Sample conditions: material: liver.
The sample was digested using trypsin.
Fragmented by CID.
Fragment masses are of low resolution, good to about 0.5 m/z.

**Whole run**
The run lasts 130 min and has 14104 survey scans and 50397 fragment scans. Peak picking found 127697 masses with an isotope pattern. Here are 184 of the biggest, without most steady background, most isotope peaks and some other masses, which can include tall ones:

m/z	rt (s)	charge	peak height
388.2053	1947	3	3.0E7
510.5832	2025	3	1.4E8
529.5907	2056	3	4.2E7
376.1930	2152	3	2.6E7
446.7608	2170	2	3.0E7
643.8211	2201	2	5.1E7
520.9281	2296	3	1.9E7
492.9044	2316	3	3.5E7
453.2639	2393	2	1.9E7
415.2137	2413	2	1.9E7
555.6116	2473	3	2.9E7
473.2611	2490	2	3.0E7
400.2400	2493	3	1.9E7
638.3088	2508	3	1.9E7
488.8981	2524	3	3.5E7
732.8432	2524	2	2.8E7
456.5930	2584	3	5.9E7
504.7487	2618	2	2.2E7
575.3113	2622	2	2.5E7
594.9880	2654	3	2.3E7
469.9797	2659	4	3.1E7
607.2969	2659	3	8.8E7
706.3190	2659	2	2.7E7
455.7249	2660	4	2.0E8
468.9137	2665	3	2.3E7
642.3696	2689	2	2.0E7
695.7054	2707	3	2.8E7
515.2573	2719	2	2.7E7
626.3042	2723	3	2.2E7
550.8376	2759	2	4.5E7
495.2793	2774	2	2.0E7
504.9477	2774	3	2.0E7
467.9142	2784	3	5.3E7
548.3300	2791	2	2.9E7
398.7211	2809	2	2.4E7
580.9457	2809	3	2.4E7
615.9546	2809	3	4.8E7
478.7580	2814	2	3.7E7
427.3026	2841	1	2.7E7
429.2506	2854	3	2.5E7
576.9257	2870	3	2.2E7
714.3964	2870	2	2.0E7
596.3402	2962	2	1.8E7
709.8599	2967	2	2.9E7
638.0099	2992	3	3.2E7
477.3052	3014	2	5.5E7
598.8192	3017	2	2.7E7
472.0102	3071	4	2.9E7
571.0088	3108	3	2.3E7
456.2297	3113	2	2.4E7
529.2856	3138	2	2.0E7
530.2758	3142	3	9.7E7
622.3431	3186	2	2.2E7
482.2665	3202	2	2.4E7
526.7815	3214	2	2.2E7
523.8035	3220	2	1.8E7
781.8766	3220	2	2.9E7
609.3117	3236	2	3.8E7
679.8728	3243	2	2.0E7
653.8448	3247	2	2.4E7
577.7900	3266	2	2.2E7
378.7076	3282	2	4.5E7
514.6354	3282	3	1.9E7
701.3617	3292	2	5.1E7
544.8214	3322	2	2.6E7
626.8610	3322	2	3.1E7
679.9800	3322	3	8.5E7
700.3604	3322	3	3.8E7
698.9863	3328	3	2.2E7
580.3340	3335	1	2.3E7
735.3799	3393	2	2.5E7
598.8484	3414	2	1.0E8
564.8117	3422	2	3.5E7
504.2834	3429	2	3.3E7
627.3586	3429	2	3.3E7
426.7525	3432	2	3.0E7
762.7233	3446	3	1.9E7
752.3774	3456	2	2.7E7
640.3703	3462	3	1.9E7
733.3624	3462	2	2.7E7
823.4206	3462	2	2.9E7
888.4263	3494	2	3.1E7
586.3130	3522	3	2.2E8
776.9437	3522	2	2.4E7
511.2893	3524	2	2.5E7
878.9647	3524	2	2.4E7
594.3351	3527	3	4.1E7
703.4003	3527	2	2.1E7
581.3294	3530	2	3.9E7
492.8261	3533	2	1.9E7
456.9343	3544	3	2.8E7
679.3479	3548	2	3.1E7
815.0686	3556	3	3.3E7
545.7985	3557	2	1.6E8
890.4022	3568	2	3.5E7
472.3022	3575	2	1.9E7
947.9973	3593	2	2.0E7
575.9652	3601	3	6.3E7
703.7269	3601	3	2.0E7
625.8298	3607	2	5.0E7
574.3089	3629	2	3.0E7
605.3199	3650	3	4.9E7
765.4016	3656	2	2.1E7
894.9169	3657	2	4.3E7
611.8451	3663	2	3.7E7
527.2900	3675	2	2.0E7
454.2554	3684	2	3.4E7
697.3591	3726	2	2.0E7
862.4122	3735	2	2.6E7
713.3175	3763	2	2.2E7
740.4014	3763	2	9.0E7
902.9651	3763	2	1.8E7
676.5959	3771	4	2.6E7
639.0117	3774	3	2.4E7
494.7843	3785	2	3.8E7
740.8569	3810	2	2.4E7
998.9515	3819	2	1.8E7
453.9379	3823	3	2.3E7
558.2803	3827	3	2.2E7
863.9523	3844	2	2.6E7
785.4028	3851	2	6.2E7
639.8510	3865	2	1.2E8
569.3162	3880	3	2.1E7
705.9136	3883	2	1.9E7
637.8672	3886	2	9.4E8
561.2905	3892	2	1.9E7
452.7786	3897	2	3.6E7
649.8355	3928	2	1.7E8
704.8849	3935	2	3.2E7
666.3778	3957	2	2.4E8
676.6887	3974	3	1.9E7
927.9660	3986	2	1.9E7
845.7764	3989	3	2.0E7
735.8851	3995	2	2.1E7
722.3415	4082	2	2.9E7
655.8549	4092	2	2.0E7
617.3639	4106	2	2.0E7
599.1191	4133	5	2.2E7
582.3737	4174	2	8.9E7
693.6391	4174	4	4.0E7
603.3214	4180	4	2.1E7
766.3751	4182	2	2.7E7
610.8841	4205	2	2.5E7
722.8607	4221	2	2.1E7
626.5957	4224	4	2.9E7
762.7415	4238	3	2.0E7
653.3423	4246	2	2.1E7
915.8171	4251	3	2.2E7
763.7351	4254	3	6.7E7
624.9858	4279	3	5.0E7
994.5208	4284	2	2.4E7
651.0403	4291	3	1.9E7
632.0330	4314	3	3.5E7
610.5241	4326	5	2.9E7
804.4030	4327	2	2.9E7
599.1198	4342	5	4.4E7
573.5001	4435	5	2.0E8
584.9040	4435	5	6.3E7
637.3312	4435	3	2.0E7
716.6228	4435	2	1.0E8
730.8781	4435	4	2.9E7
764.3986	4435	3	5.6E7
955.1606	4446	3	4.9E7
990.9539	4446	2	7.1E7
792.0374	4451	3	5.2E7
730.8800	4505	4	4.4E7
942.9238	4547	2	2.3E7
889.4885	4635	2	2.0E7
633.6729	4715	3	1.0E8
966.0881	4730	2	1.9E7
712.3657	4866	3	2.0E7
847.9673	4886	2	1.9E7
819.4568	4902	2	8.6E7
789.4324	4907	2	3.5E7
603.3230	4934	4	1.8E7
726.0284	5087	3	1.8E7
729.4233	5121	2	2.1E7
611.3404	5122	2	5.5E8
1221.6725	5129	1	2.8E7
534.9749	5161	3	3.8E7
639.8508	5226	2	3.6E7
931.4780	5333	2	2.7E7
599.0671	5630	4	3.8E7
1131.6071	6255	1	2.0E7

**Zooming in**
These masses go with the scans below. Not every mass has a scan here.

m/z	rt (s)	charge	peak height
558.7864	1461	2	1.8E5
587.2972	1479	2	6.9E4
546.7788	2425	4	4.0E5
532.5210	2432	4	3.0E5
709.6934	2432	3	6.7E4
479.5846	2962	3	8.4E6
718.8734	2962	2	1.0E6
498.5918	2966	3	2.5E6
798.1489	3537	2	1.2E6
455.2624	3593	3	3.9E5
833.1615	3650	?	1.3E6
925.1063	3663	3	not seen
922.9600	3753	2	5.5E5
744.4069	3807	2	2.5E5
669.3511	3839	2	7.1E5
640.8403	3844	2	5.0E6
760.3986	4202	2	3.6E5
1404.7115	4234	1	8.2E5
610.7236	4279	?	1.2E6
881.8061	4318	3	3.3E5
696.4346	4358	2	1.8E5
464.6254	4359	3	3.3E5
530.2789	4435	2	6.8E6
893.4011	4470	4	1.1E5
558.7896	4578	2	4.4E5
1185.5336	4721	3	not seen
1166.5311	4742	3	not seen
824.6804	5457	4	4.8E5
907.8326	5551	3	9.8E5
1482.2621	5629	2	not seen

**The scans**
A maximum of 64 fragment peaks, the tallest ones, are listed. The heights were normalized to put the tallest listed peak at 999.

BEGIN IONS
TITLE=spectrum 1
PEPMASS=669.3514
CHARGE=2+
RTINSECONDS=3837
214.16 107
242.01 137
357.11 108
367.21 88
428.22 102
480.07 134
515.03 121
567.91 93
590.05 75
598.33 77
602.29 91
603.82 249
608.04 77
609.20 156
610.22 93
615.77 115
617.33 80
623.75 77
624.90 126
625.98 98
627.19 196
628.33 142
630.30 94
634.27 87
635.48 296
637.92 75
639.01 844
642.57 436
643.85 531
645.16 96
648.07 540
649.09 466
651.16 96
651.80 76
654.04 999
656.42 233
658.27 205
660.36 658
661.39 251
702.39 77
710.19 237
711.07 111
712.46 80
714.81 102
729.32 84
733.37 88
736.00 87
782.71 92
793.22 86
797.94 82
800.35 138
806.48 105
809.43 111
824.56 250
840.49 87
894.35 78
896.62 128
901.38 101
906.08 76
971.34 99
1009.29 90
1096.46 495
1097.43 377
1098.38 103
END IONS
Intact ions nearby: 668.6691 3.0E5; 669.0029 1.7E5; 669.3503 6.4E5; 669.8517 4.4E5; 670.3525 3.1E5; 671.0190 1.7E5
Fragment matches: 367.21 (y3); 480.07 (y4); 609.20 (y5); 710.19 (y6); 894.35 (y8); 1009.29 (y9); 1096.46 (y10); 242.01 (b2); 515.03 (b5); 729.32 (b7); 971.34 (b9); 214.16 (a2); 660.36 (prec-H2O++); 711.07 (y6 13C); 1097.43 (y10 13C)
Candidate: [Carbamidomethyl]-ALSDALTELGYK
Confidence: tentative
Alternative assignments: n/a

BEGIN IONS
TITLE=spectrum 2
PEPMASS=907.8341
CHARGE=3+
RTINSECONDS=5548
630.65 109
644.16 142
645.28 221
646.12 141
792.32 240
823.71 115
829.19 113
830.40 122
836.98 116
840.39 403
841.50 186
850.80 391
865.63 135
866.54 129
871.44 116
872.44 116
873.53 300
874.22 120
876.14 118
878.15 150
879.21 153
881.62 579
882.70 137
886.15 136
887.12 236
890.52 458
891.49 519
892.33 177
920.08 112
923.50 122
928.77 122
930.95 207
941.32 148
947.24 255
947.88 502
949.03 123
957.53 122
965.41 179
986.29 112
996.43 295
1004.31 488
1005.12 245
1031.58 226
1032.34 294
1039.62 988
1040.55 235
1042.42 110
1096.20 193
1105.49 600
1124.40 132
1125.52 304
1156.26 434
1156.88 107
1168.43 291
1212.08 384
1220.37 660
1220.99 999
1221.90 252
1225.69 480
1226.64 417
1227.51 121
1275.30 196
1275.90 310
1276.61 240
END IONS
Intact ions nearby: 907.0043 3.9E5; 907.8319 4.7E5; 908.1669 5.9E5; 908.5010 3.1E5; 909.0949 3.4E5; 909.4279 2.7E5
Fragment matches: 645.28 (y6); 792.32 (y7); 840.39 (y14++); 947.88 (y16++); 1004.31 (y17++); 1096.20 (y19++); 1168.43 (y21++); 1225.69 (y22++); 1275.30 (y23++); 850.80 (y23+++); 923.50 (b10-H2O)
Candidate: TAVDSGIALLTNFQVTK[Carbamidomethyl]LFAEAVQK
Confidence: fair
Alternative assignments: n/a

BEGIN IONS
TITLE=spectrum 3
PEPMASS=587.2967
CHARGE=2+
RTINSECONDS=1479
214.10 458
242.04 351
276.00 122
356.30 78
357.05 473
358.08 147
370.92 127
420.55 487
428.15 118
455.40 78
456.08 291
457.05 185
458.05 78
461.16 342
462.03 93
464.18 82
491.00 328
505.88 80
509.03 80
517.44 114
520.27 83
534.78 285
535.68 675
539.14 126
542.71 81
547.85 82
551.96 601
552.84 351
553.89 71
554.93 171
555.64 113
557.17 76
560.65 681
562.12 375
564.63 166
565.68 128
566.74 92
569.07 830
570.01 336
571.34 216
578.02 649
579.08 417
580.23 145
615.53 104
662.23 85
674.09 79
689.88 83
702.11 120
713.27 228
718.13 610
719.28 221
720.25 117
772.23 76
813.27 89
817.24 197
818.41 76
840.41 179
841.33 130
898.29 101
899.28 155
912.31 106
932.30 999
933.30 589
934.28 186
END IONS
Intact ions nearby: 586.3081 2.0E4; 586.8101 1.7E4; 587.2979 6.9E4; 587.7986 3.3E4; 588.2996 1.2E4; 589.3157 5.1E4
Fragment matches: 276.00 (y2); 461.16 (y4); 718.13 (y6); 817.24 (y7); 932.30 (y8); 242.04 (b2); 357.05 (b3); 456.08 (b4); 713.27 (b6); 898.29 (b8); 214.10 (a2); 428.15 (a4); 557.17 (a5); 578.02 (prec-H2O++); 358.08 (b3 13C); 462.03 (y4 13C); 719.28 (y6 13C); 818.41 (y7 13C); 933.30 (y8 13C)
Candidate: [Carbamidomethyl]-AIDVEQGQTR
Confidence: speculative
Alternative assignments: n/a

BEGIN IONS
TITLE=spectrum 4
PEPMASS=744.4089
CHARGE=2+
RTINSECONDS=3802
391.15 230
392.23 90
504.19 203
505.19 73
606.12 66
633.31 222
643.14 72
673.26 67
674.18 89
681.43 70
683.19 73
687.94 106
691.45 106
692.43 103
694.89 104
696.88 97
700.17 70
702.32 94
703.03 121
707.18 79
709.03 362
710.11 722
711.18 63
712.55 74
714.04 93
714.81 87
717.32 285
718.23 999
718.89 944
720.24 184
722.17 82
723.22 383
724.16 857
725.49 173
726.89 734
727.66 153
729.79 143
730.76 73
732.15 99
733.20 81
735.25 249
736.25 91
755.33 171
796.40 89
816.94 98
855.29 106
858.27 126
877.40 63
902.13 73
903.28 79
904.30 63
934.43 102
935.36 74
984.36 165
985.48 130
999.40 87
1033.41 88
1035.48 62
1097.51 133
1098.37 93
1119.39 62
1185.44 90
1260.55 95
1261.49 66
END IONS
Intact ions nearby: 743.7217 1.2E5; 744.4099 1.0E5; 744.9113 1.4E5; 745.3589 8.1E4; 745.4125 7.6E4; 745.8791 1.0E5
Fragment matches: 391.15 (y3); 504.19 (y4); 633.31 (y5); 1260.55 (y11); 643.14 (b6); 855.29 (b8); 984.36 (b9); 1097.51 (b10); 735.25 (prec-H2O++); 505.19 (y4 13C); 985.48 (b9 13C); 1098.37 (b10 13C); 1261.49 (y11 13C)
Candidate: [Carbamidomethyl]-VAEGTQVLELPFK
Confidence: speculative
Alternative assignments: n/a

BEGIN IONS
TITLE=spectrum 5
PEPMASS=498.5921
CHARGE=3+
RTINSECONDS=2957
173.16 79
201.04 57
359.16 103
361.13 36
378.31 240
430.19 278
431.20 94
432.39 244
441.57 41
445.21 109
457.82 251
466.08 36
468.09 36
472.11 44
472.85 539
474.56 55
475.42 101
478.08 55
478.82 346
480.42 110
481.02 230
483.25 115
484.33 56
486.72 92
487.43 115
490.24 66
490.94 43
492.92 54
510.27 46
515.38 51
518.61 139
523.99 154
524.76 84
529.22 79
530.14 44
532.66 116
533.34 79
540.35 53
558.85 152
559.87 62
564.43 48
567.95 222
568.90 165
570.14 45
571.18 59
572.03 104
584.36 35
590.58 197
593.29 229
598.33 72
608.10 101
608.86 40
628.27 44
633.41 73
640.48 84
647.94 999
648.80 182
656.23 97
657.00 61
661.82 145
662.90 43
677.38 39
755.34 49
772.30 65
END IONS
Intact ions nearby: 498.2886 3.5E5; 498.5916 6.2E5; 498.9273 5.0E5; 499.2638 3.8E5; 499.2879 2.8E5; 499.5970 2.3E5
Fragment matches: 359.16 (y3); 430.19 (y4); 529.22 (y5); 772.30 (y7); 540.35 (y9++); 661.82 (y11++); 483.25 (b8++); 532.66 (b9++); 523.99 (b9-H2O++); 431.20 (y4 13C)
Candidate: GNWGH[Carbamidomethyl]LDQVAALR
Confidence: tentative
Alternative assignments: [Carbamidomethyl]-GNWGHLDQVAALR, speculative

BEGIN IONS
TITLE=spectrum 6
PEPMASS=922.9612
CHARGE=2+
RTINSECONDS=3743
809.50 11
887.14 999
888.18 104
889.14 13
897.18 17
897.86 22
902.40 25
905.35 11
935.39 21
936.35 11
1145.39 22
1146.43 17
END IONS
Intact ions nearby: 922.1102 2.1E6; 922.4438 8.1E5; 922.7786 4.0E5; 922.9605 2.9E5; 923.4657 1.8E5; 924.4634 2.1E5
Fragment matches: 935.39 (y7); 1145.39 (y9); 936.35 (y7 13C); 1146.43 (y9 13C)
Candidate: [Carbamidomethyl]-GLLSQGSPLSWEETQR
Confidence: speculative
Alternative assignments: n/a

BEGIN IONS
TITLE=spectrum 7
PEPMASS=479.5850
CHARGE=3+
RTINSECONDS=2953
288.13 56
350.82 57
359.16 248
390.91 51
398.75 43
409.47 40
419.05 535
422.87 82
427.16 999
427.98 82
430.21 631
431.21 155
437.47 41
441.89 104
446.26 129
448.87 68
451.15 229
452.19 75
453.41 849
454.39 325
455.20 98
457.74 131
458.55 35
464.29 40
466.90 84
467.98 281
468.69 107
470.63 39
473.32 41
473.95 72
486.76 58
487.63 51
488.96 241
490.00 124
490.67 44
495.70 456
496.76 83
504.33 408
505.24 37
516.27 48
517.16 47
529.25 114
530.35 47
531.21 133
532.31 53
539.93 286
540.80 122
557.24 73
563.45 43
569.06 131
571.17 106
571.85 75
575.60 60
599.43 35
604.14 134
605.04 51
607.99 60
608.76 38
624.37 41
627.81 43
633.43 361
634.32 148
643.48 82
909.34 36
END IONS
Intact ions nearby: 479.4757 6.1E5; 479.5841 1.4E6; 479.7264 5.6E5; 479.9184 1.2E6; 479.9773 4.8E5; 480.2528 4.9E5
Fragment matches: 288.13 (y2); 359.16 (y3); 430.21 (y4); 529.25 (y5); 633.43 (y11++); 422.87 (y11+++); 504.33 (b9++); 539.93 (b10++); 431.21 (y4 13C); 530.35 (y5 13C)
Candidate: GNWGHLDQVAALR
Confidence: firm
Alternative assignments: n/a

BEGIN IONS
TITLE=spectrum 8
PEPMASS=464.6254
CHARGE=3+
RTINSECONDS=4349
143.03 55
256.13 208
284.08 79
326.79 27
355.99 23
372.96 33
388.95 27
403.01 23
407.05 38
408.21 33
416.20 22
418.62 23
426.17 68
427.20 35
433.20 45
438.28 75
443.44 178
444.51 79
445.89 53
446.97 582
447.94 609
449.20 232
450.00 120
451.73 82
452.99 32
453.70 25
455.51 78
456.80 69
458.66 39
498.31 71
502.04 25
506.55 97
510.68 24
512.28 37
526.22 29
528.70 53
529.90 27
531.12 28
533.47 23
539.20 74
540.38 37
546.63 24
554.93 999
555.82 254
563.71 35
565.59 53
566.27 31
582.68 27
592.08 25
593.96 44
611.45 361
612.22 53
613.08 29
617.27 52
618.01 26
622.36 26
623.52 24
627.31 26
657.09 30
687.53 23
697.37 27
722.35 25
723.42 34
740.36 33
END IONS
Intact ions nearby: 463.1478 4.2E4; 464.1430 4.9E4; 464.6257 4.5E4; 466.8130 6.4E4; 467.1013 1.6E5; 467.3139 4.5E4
Fragment matches: 426.17 (y4); 539.20 (y5); 611.45 (y11++); 526.22 (b4); 627.31 (b5); 740.36 (b6); 256.13 (a2 or y7+++); 554.93 (y10++ or b10++)
Candidate: [Carbamidomethyl]-ILLETLLLAAHK
Confidence: good
Alternative assignments: n/a

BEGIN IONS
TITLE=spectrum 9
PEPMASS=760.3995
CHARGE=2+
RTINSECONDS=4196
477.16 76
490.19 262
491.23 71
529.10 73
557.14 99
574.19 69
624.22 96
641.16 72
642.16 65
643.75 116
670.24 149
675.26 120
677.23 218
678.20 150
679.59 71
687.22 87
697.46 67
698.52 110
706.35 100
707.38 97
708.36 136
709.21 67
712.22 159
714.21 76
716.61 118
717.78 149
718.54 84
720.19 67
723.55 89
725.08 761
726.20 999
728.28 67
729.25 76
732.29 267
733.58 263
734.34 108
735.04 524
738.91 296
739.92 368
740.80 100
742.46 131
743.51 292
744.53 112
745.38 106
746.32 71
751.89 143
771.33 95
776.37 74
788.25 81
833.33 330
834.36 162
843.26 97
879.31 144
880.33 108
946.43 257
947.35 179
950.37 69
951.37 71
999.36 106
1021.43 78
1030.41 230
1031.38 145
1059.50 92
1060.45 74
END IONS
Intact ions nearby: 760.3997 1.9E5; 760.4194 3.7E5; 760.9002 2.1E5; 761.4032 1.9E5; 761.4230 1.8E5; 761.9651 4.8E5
Fragment matches: 490.19 (y4); 675.26 (y5); 732.29 (y6); 879.31 (y7); 950.37 (y8); 1021.43 (y9); 641.16 (b7); 788.25 (b8); 1030.41 (b10); 714.21 (y6-H2O); 624.22 (b7-NH3); 491.23 (y4 13C); 1031.38 (b10 13C)
Candidate: EANLAAAFGK[Carbamidomethyl]PINF
Confidence: tentative
Alternative assignments: n/a

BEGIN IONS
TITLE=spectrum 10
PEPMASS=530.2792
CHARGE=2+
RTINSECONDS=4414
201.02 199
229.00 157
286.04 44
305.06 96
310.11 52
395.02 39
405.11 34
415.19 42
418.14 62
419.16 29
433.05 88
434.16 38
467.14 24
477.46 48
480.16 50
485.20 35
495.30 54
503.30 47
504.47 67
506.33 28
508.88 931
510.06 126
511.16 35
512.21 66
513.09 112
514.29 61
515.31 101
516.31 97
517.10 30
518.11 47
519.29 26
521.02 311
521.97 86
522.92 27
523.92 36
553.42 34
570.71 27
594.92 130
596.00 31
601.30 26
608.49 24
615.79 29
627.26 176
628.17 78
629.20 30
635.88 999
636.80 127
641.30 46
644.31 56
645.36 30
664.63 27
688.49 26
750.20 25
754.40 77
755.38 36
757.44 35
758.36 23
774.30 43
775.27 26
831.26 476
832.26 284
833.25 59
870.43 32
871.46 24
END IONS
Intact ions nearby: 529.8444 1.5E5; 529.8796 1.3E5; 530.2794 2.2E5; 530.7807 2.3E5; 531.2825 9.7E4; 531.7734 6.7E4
Fragment matches: 310.11 (y2); 480.16 (y4); 627.26 (y5); 774.30 (y6); 831.26 (y7); 229.00 (b2); 286.04 (b3); 433.05 (b4); 750.20 (b7); 201.02 (a2); 521.02 (prec-H2O++); 628.17 (y5 13C); 775.27 (y6 13C); 832.26 (y7 13C)
Candidate: DLGFFGIYK
Confidence: firm
Alternative assignments: n/a

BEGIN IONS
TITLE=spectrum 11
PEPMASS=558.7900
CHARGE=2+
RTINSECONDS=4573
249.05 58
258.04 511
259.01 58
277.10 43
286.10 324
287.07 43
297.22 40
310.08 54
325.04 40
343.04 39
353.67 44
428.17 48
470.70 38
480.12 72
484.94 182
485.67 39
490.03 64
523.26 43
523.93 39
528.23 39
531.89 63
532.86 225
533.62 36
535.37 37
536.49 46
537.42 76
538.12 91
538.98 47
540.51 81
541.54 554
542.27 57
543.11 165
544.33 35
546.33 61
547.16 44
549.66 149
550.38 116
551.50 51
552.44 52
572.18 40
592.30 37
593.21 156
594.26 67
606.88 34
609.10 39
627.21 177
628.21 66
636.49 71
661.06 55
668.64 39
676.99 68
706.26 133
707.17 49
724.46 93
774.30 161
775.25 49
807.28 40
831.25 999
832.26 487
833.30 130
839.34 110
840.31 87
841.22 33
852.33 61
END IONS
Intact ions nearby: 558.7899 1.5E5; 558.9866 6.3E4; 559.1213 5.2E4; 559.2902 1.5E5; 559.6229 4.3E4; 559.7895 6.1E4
Fragment matches: 310.08 (y2); 480.12 (y4); 627.21 (y5); 774.30 (y6); 831.25 (y7); 286.10 (b2); 343.04 (b3); 490.03 (b4); 807.28 (b7); 325.04 (b3-H2O); 258.04 (a2); 549.66 (prec-H2O++); 628.21 (y5 13C); 775.25 (y6 13C); 832.26 (y7 13C)
Candidate: [Carbamidomethyl]-DLGFFGIYK
Confidence: speculative
Alternative assignments: D[Carbamidomethyl]LGFFGIYK, speculative

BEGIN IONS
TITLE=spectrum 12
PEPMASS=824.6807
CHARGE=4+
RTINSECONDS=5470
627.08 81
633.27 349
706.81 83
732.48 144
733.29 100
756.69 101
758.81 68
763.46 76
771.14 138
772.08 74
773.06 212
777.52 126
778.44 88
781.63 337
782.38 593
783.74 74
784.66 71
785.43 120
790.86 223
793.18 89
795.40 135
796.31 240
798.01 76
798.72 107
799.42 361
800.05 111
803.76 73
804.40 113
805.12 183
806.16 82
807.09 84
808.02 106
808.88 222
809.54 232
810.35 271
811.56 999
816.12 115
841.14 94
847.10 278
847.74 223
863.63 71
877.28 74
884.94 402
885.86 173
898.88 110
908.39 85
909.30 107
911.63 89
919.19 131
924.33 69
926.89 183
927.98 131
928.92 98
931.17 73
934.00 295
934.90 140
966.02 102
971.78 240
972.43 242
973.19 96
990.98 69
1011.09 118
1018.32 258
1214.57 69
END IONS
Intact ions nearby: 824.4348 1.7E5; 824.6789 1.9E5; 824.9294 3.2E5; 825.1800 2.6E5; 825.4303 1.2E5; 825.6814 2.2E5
Fragment matches: 884.94 (y24+++); 1214.57 (b12); 1011.09 (b19++)
Candidate: DGPLNM[Oxidation]ILDDGGDLTNLIHTKYPQLLSGIR
Confidence: good
Alternative assignments: n/a

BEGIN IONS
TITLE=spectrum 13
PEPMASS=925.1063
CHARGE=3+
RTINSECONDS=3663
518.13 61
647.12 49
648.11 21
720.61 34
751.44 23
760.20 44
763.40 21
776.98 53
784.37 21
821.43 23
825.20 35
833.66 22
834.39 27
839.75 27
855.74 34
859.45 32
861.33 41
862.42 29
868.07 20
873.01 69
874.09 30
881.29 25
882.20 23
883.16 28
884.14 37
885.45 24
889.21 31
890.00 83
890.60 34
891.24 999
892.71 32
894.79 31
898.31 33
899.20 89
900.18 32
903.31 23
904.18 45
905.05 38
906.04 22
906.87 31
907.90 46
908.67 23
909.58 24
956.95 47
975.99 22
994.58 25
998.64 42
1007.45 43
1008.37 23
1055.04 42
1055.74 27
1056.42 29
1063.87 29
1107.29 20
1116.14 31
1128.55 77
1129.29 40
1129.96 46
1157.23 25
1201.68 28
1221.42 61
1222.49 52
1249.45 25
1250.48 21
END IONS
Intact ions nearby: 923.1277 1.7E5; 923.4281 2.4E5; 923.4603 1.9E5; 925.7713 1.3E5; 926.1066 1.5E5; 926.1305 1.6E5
Fragment matches: 518.13 (y5); 647.12 (y6); 861.33 (y8); 1107.29 (b9); 1063.87 (b18++); 648.11 (y6 13C); 862.42 (y8 13C)
Candidate: [Carbamidomethyl]-LRGYDYGPQFQGIC[Carbamidomethyl]EATLEGEQGK
Confidence: speculative
Alternative assignments: n/a

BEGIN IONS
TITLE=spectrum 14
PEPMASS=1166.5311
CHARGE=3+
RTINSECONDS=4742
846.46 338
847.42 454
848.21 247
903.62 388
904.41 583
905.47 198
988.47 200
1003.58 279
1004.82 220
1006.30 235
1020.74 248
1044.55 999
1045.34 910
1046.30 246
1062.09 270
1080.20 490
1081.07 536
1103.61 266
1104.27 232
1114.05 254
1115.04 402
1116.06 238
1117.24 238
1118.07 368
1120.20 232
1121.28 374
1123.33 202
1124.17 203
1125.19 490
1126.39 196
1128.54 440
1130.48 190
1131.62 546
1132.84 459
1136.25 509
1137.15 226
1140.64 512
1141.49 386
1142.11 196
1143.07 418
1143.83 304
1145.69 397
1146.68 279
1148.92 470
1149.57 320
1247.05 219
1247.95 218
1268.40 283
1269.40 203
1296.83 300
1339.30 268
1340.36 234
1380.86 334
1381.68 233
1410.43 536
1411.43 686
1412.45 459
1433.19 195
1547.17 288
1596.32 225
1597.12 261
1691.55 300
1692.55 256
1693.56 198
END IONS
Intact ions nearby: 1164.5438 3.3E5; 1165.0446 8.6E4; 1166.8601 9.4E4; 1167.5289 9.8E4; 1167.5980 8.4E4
Fragment matches: 1268.40 (y10); 846.46 (y15++); 1143.07 (y30+++); 847.42 (b15++); 1080.20 (b20++); 1247.05 (b23++); 1547.17 (b28++); 1596.32 (b29++); 1118.07 (b30+++); 1006.30 (y8 or y27+++); 1044.55 (y19++ or b19++); 1410.43 (y12 or b12); 1269.40 (y10 13C)
Candidate: AHC[Carbamidomethyl]LSEVEHDTMPADLPAIAADFVEDQEVC[Carbamidomethyl]K
Confidence: good
Alternative assignments: n/a

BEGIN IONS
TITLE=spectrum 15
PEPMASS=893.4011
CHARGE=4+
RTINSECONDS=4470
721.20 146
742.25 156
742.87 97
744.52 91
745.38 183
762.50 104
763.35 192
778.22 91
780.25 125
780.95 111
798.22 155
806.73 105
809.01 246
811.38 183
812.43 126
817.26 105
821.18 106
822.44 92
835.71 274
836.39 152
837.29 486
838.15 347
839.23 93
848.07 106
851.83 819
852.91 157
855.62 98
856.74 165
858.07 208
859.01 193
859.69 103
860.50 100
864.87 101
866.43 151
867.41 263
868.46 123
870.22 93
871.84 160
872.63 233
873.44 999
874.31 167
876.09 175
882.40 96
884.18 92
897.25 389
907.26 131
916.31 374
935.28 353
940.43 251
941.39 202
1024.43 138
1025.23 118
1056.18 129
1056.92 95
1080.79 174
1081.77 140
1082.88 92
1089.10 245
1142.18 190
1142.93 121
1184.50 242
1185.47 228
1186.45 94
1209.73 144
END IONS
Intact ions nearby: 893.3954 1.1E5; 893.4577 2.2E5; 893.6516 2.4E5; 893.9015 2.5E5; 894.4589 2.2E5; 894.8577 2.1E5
Fragment matches: 778.22 (y6); 907.26 (y7); 940.43 (b16++); 1024.43 (b18++); 1209.73 (b22++)
Candidate: [Carbamidomethyl]-AHC[Carbamidomethyl]LSEVEHDTM[Oxidation]PADLPAIAADFVEDQEVC[Carbamidomethyl]K
Confidence: speculative
Alternative assignments: AH[Carbamidomethyl]C[Carbamidomethyl]LSEVEHDTM[Oxidation]PADLPAIAADFVEDQEVC[Carbamidomethyl]K, speculative; AHC[Carbamidomethyl]LSEVEH[Carbamidomethyl]DTM[Oxidation]PADLPAIAADFVEDQEVC[Carbamidomethyl]K, speculative

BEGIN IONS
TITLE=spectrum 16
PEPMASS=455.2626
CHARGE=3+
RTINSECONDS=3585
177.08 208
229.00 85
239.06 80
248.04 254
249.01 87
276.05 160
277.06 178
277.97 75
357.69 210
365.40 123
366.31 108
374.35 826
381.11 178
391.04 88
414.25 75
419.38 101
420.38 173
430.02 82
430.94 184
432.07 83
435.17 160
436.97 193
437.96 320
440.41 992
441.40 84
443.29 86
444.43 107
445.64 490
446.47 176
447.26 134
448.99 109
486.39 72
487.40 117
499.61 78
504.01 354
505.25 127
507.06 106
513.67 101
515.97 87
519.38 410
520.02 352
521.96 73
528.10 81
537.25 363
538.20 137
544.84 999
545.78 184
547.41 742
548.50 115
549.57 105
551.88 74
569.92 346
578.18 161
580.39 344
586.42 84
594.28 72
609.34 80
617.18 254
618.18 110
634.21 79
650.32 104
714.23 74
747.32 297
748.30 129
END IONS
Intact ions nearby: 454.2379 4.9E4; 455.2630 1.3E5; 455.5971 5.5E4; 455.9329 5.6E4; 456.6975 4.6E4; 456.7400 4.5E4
Fragment matches: 381.11 (y3); 537.25 (y5); 650.32 (y6); 747.32 (y7); 374.35 (y7++); 430.94 (y8++); 487.40 (y9++); 544.84 (y10++); 580.39 (y11++); 276.05 (b2); 391.04 (b3); 504.01 (b4); 617.18 (b5); 714.23 (b6); 357.69 (b6++); 414.25 (b7++); 609.34 (b11++); 248.04 (a2); 538.20 (y5 13C); 618.18 (b5 13C); 748.30 (y7 13C)
Candidate: [Carbamidomethyl]-FADILPLGVPHK
Confidence: good
Alternative assignments: n/a

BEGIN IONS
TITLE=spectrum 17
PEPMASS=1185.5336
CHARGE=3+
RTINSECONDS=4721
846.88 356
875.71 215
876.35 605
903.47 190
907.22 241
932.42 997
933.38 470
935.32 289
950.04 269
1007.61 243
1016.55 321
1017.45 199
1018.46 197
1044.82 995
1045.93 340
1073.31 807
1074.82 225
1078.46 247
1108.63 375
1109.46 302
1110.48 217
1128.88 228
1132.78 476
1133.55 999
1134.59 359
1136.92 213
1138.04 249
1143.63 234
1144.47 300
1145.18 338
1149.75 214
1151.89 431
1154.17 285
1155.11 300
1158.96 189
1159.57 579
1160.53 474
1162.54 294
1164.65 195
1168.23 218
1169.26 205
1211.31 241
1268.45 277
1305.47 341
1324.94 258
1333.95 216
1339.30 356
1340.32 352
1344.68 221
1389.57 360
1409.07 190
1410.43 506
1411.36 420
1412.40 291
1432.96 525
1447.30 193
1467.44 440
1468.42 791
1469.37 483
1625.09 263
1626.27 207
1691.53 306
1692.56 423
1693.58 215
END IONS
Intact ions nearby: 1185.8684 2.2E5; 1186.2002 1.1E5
Fragment matches: 907.22 (y7); 1268.45 (y10); 1339.30 (y11); 1410.43 (y12); 1691.53 (y15); 846.88 (y15++); 1044.82 (y19++); 1467.44 (b12); 876.35 (b15++); 932.42 (b16++); 1016.55 (b18++); 1073.31 (b19++); 1108.63 (b20++); 1144.47 (b21++); 1324.94 (b24++); 1389.57 (b25++); 1625.09 (b29++); 1007.61 (b27+++ or b18-H2O++); 1136.92 (b30+++ or y30-H2O+++); 1340.32 (y11 13C); 1411.36 (y12 13C)
Candidate: [Carbamidomethyl]-AHC[Carbamidomethyl]LSEVEHDTMPADLPAIAADFVEDQEVC[Carbamidomethyl]K
Confidence: speculative
Alternative assignments: AHC[Carbamidomethyl]LSEVEH[Carbamidomethyl]DTMPADLPAIAADFVEDQEVC[Carbamidomethyl]K, speculative; AH[Carbamidomethyl]C[Carbamidomethyl]LSEVEHDTMPADLPAIAADFVEDQEVC[Carbamidomethyl]K, speculative

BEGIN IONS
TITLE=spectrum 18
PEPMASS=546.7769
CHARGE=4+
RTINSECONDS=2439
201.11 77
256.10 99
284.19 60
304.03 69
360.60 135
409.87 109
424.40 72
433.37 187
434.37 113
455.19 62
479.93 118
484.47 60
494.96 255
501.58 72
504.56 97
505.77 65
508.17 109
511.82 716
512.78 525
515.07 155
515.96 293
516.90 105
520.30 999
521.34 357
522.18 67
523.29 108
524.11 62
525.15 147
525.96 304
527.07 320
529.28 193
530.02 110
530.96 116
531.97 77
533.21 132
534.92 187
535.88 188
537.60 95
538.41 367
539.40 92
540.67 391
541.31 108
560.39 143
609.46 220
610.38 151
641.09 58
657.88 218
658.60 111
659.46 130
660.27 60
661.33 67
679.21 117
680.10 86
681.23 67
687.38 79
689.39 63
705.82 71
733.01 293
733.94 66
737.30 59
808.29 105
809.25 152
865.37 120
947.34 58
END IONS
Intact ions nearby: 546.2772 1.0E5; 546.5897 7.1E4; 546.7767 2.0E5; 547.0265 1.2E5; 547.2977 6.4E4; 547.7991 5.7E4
Fragment matches: 409.87 (y7++); 560.39 (y10++); 733.01 (y13++); 527.07 (y14+++); 360.60 (b6++); 533.21 (b9++); 537.60 (b14+++); 659.46 (y12++ or y17+++)
Candidate: AHGH[Carbamidomethyl]FLFVVGEDDKNLNSK
Confidence: speculative
Alternative assignments: AH[Carbamidomethyl]GHFLFVVGEDDKNLNSK, speculative; [Carbamidomethyl]-AHGHFLFVVGEDDKNLNSK, speculative

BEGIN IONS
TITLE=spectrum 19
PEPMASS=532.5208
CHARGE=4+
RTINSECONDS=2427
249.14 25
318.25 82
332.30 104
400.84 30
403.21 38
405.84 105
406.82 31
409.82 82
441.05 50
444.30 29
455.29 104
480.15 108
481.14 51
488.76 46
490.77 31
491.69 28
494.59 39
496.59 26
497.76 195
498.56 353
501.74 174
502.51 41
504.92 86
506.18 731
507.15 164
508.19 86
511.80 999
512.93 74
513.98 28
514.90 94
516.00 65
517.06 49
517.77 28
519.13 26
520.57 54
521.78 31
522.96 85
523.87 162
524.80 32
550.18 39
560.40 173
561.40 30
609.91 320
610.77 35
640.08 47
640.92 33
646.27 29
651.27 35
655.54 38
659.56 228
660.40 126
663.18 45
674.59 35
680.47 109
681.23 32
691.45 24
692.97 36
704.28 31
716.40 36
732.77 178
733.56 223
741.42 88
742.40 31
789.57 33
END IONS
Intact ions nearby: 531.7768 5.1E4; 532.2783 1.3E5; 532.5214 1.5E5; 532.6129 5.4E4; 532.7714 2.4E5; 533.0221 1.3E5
Fragment matches: 409.82 (y7++); 560.40 (y10++); 609.91 (y11++); 659.56 (y12++); 732.77 (y13++); 403.21 (b4); 550.18 (b5); 332.30 (b6++); 405.84 (b7++); 455.29 (b8++); 504.92 (b9++); 522.96 (y9-H2O++)
Candidate: AHGHFLFVVGEDDKNLNSK
Confidence: firm
Alternative assignments: n/a

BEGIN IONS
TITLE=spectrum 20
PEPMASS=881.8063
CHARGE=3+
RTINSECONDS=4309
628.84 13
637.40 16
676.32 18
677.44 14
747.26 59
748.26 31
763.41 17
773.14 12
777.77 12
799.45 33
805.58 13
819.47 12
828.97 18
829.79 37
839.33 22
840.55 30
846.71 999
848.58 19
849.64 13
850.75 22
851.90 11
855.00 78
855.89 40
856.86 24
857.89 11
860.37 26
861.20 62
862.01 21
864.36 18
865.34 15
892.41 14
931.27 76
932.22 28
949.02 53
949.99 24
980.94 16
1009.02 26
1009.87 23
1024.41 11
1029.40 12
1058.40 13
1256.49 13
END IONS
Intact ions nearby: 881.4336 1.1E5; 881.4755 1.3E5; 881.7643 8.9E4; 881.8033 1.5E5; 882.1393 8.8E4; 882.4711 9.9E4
Fragment matches: 747.26 (y6); 860.37 (y7); 931.27 (y8); 949.02 (b18++); 748.26 (y6 13C); 932.22 (y8 13C)
Candidate: [Carbamidomethyl]-IREESLMLGAVNPSTGALPFQSLR
Confidence: speculative
Alternative assignments: n/a

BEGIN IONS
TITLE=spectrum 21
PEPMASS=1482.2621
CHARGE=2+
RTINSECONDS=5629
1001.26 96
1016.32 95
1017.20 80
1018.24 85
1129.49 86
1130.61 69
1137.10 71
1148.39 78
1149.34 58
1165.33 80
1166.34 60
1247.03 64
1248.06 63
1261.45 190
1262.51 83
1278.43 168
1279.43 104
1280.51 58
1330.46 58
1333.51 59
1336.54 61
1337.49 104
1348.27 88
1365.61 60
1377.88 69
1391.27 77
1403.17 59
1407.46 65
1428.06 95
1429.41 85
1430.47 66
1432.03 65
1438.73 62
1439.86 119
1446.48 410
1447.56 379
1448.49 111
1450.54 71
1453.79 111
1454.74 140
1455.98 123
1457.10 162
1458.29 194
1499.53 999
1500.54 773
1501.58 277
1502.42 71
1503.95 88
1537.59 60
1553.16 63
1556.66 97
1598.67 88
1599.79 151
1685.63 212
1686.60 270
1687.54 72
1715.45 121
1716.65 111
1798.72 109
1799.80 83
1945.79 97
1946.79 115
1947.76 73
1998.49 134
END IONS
Fragment matches: 1016.32 (y10); 1129.49 (y11); 1499.53 (y14); 1598.67 (y15); 1685.63 (y16); 1798.72 (y17); 1945.79 (y18); 1018.24 (b9); 1165.33 (b10); 1278.43 (b11); 1365.61 (b12); 1001.26 (b9-NH3); 1148.39 (b10-NH3); 1261.45 (b11-NH3); 1348.27 (b12-NH3); 1446.48 (b13-H2O); 1337.49 (a12); 1130.61 (y11 13C); 1149.34 (b10-NH3 13C); 1166.34 (b10 13C); 1262.51 (b11-NH3 13C); 1279.43 (b11 13C); 1447.56 (b13-H2O 13C); 1500.54 (y14 13C); 1686.60 (y16 13C); 1799.80 (y17 13C); 1946.79 (y18 13C)
Candidate: [Carbamidomethyl]-GLYGINEDVFLSVPC[Carbamidomethyl]ILGQNGISDVVK
Confidence: speculative
Alternative assignments: n/a

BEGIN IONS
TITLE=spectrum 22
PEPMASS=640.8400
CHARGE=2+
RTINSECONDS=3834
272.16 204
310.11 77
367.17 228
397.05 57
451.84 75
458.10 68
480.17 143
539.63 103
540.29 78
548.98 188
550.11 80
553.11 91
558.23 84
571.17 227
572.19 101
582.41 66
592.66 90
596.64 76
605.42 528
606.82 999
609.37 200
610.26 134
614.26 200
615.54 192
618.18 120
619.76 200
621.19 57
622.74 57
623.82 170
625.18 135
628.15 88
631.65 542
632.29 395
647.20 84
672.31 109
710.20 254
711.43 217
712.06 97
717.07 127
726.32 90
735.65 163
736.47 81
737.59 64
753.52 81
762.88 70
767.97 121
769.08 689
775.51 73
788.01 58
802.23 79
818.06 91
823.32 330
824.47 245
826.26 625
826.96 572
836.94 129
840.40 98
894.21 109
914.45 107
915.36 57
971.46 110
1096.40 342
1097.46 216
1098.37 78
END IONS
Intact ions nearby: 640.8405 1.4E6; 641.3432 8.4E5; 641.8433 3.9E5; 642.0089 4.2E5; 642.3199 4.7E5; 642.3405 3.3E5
Fragment matches: 310.11 (y2); 367.17 (y3); 480.17 (y4); 609.37 (y5); 710.20 (y6); 823.32 (y7); 894.21 (y8); 1096.40 (y10); 548.98 (y10++); 605.42 (y11++); 272.16 (b3); 458.10 (b5); 571.17 (b6); 672.31 (b7); 914.45 (b9); 971.46 (b10); 553.11 (b6-H2O); 631.65 (prec-H2O++); 572.19 (b6 13C); 915.36 (b9 13C); 1097.46 (y10 13C)
Candidate: ALSDALTELGYK
Confidence: firm
Alternative assignments: n/a

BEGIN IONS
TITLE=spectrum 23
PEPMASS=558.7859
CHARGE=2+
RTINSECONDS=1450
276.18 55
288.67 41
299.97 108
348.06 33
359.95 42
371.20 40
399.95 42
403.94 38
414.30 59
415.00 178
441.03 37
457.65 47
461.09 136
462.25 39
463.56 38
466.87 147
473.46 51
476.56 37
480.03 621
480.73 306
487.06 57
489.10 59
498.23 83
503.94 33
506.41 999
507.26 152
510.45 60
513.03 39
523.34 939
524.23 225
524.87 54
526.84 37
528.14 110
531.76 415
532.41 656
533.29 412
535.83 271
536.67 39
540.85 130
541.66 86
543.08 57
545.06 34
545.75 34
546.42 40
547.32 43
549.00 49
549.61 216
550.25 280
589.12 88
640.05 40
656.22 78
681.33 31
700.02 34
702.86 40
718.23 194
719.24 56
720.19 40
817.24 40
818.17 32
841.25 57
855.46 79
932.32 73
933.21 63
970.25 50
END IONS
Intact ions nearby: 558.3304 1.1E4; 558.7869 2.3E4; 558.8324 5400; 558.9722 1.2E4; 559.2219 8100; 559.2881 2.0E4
Fragment matches: 276.18 (y2); 461.09 (y4); 589.12 (y5); 718.23 (y6); 817.24 (y7); 932.32 (y8); 466.87 (y8++); 523.34 (y9++); 299.97 (b3); 528.14 (b5); 656.22 (b6); 841.25 (b8); 371.20 (a4); 549.61 (prec-H2O++); 462.25 (y4 13C); 719.24 (y6 13C)
Candidate: AIDVEQGQTR
Confidence: firm
Alternative assignments: n/a

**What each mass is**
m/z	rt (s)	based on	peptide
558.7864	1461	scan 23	AIDVEQGQTR
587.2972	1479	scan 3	[Carbamidomethyl]-AIDVEQGQTR (only a guess)
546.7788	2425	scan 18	AHGH[Carbamidomethyl]FLFVVGEDDKNLNSK (only a guess)
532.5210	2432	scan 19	AHGHFLFVVGEDDKNLNSK
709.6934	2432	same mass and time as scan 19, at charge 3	AHGHFLFVVGEDDKNLNSK
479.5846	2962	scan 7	GNWGHLDQVAALR
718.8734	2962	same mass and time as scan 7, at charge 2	GNWGHLDQVAALR
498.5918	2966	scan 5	GNWGH[Carbamidomethyl]LDQVAALR (only a guess)
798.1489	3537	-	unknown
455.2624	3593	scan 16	[Carbamidomethyl]-FADILPLGVPHK
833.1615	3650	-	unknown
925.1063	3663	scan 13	[Carbamidomethyl]-LRGYDYGPQFQGIC[Carbamidomethyl]EATLEGEQGK (only a guess)
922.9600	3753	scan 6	[Carbamidomethyl]-GLLSQGSPLSWEETQR (only a guess)
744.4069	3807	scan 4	[Carbamidomethyl]-VAEGTQVLELPFK (only a guess)
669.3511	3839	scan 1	[Carbamidomethyl]-ALSDALTELGYK (uncertain)
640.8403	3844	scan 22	ALSDALTELGYK
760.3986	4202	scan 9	EANLAAAFGK[Carbamidomethyl]PINF (only a guess)
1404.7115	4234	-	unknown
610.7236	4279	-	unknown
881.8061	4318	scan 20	[Carbamidomethyl]-IREESLMLGAVNPSTGALPFQSLR (only a guess)
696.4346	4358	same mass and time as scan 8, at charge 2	[Carbamidomethyl]-ILLETLLLAAHK
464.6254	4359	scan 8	[Carbamidomethyl]-ILLETLLLAAHK
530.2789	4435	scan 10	DLGFFGIYK
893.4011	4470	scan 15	[Carbamidomethyl]-AHC[Carbamidomethyl]LSEVEHDTM[Oxidation]PADLPAIAADFVEDQEVC[Carbamidomethyl]K (only a guess)
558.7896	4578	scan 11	[Carbamidomethyl]-DLGFFGIYK (only a guess)
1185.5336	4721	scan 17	[Carbamidomethyl]-AHC[Carbamidomethyl]LSEVEHDTMPADLPAIAADFVEDQEVC[Carbamidomethyl]K (only a guess)
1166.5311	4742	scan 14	AHC[Carbamidomethyl]LSEVEHDTMPADLPAIAADFVEDQEVC[Carbamidomethyl]K
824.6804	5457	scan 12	DGPLNM[Oxidation]ILDDGGDLTNLIHTKYPQLLSGIR
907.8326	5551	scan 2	TAVDSGIALLTNFQVTK[Carbamidomethyl]LFAEAVQK (uncertain)
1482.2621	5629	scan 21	[Carbamidomethyl]-GLYGINEDVFLSVPC[Carbamidomethyl]ILGQNGISDVVK (only a guess)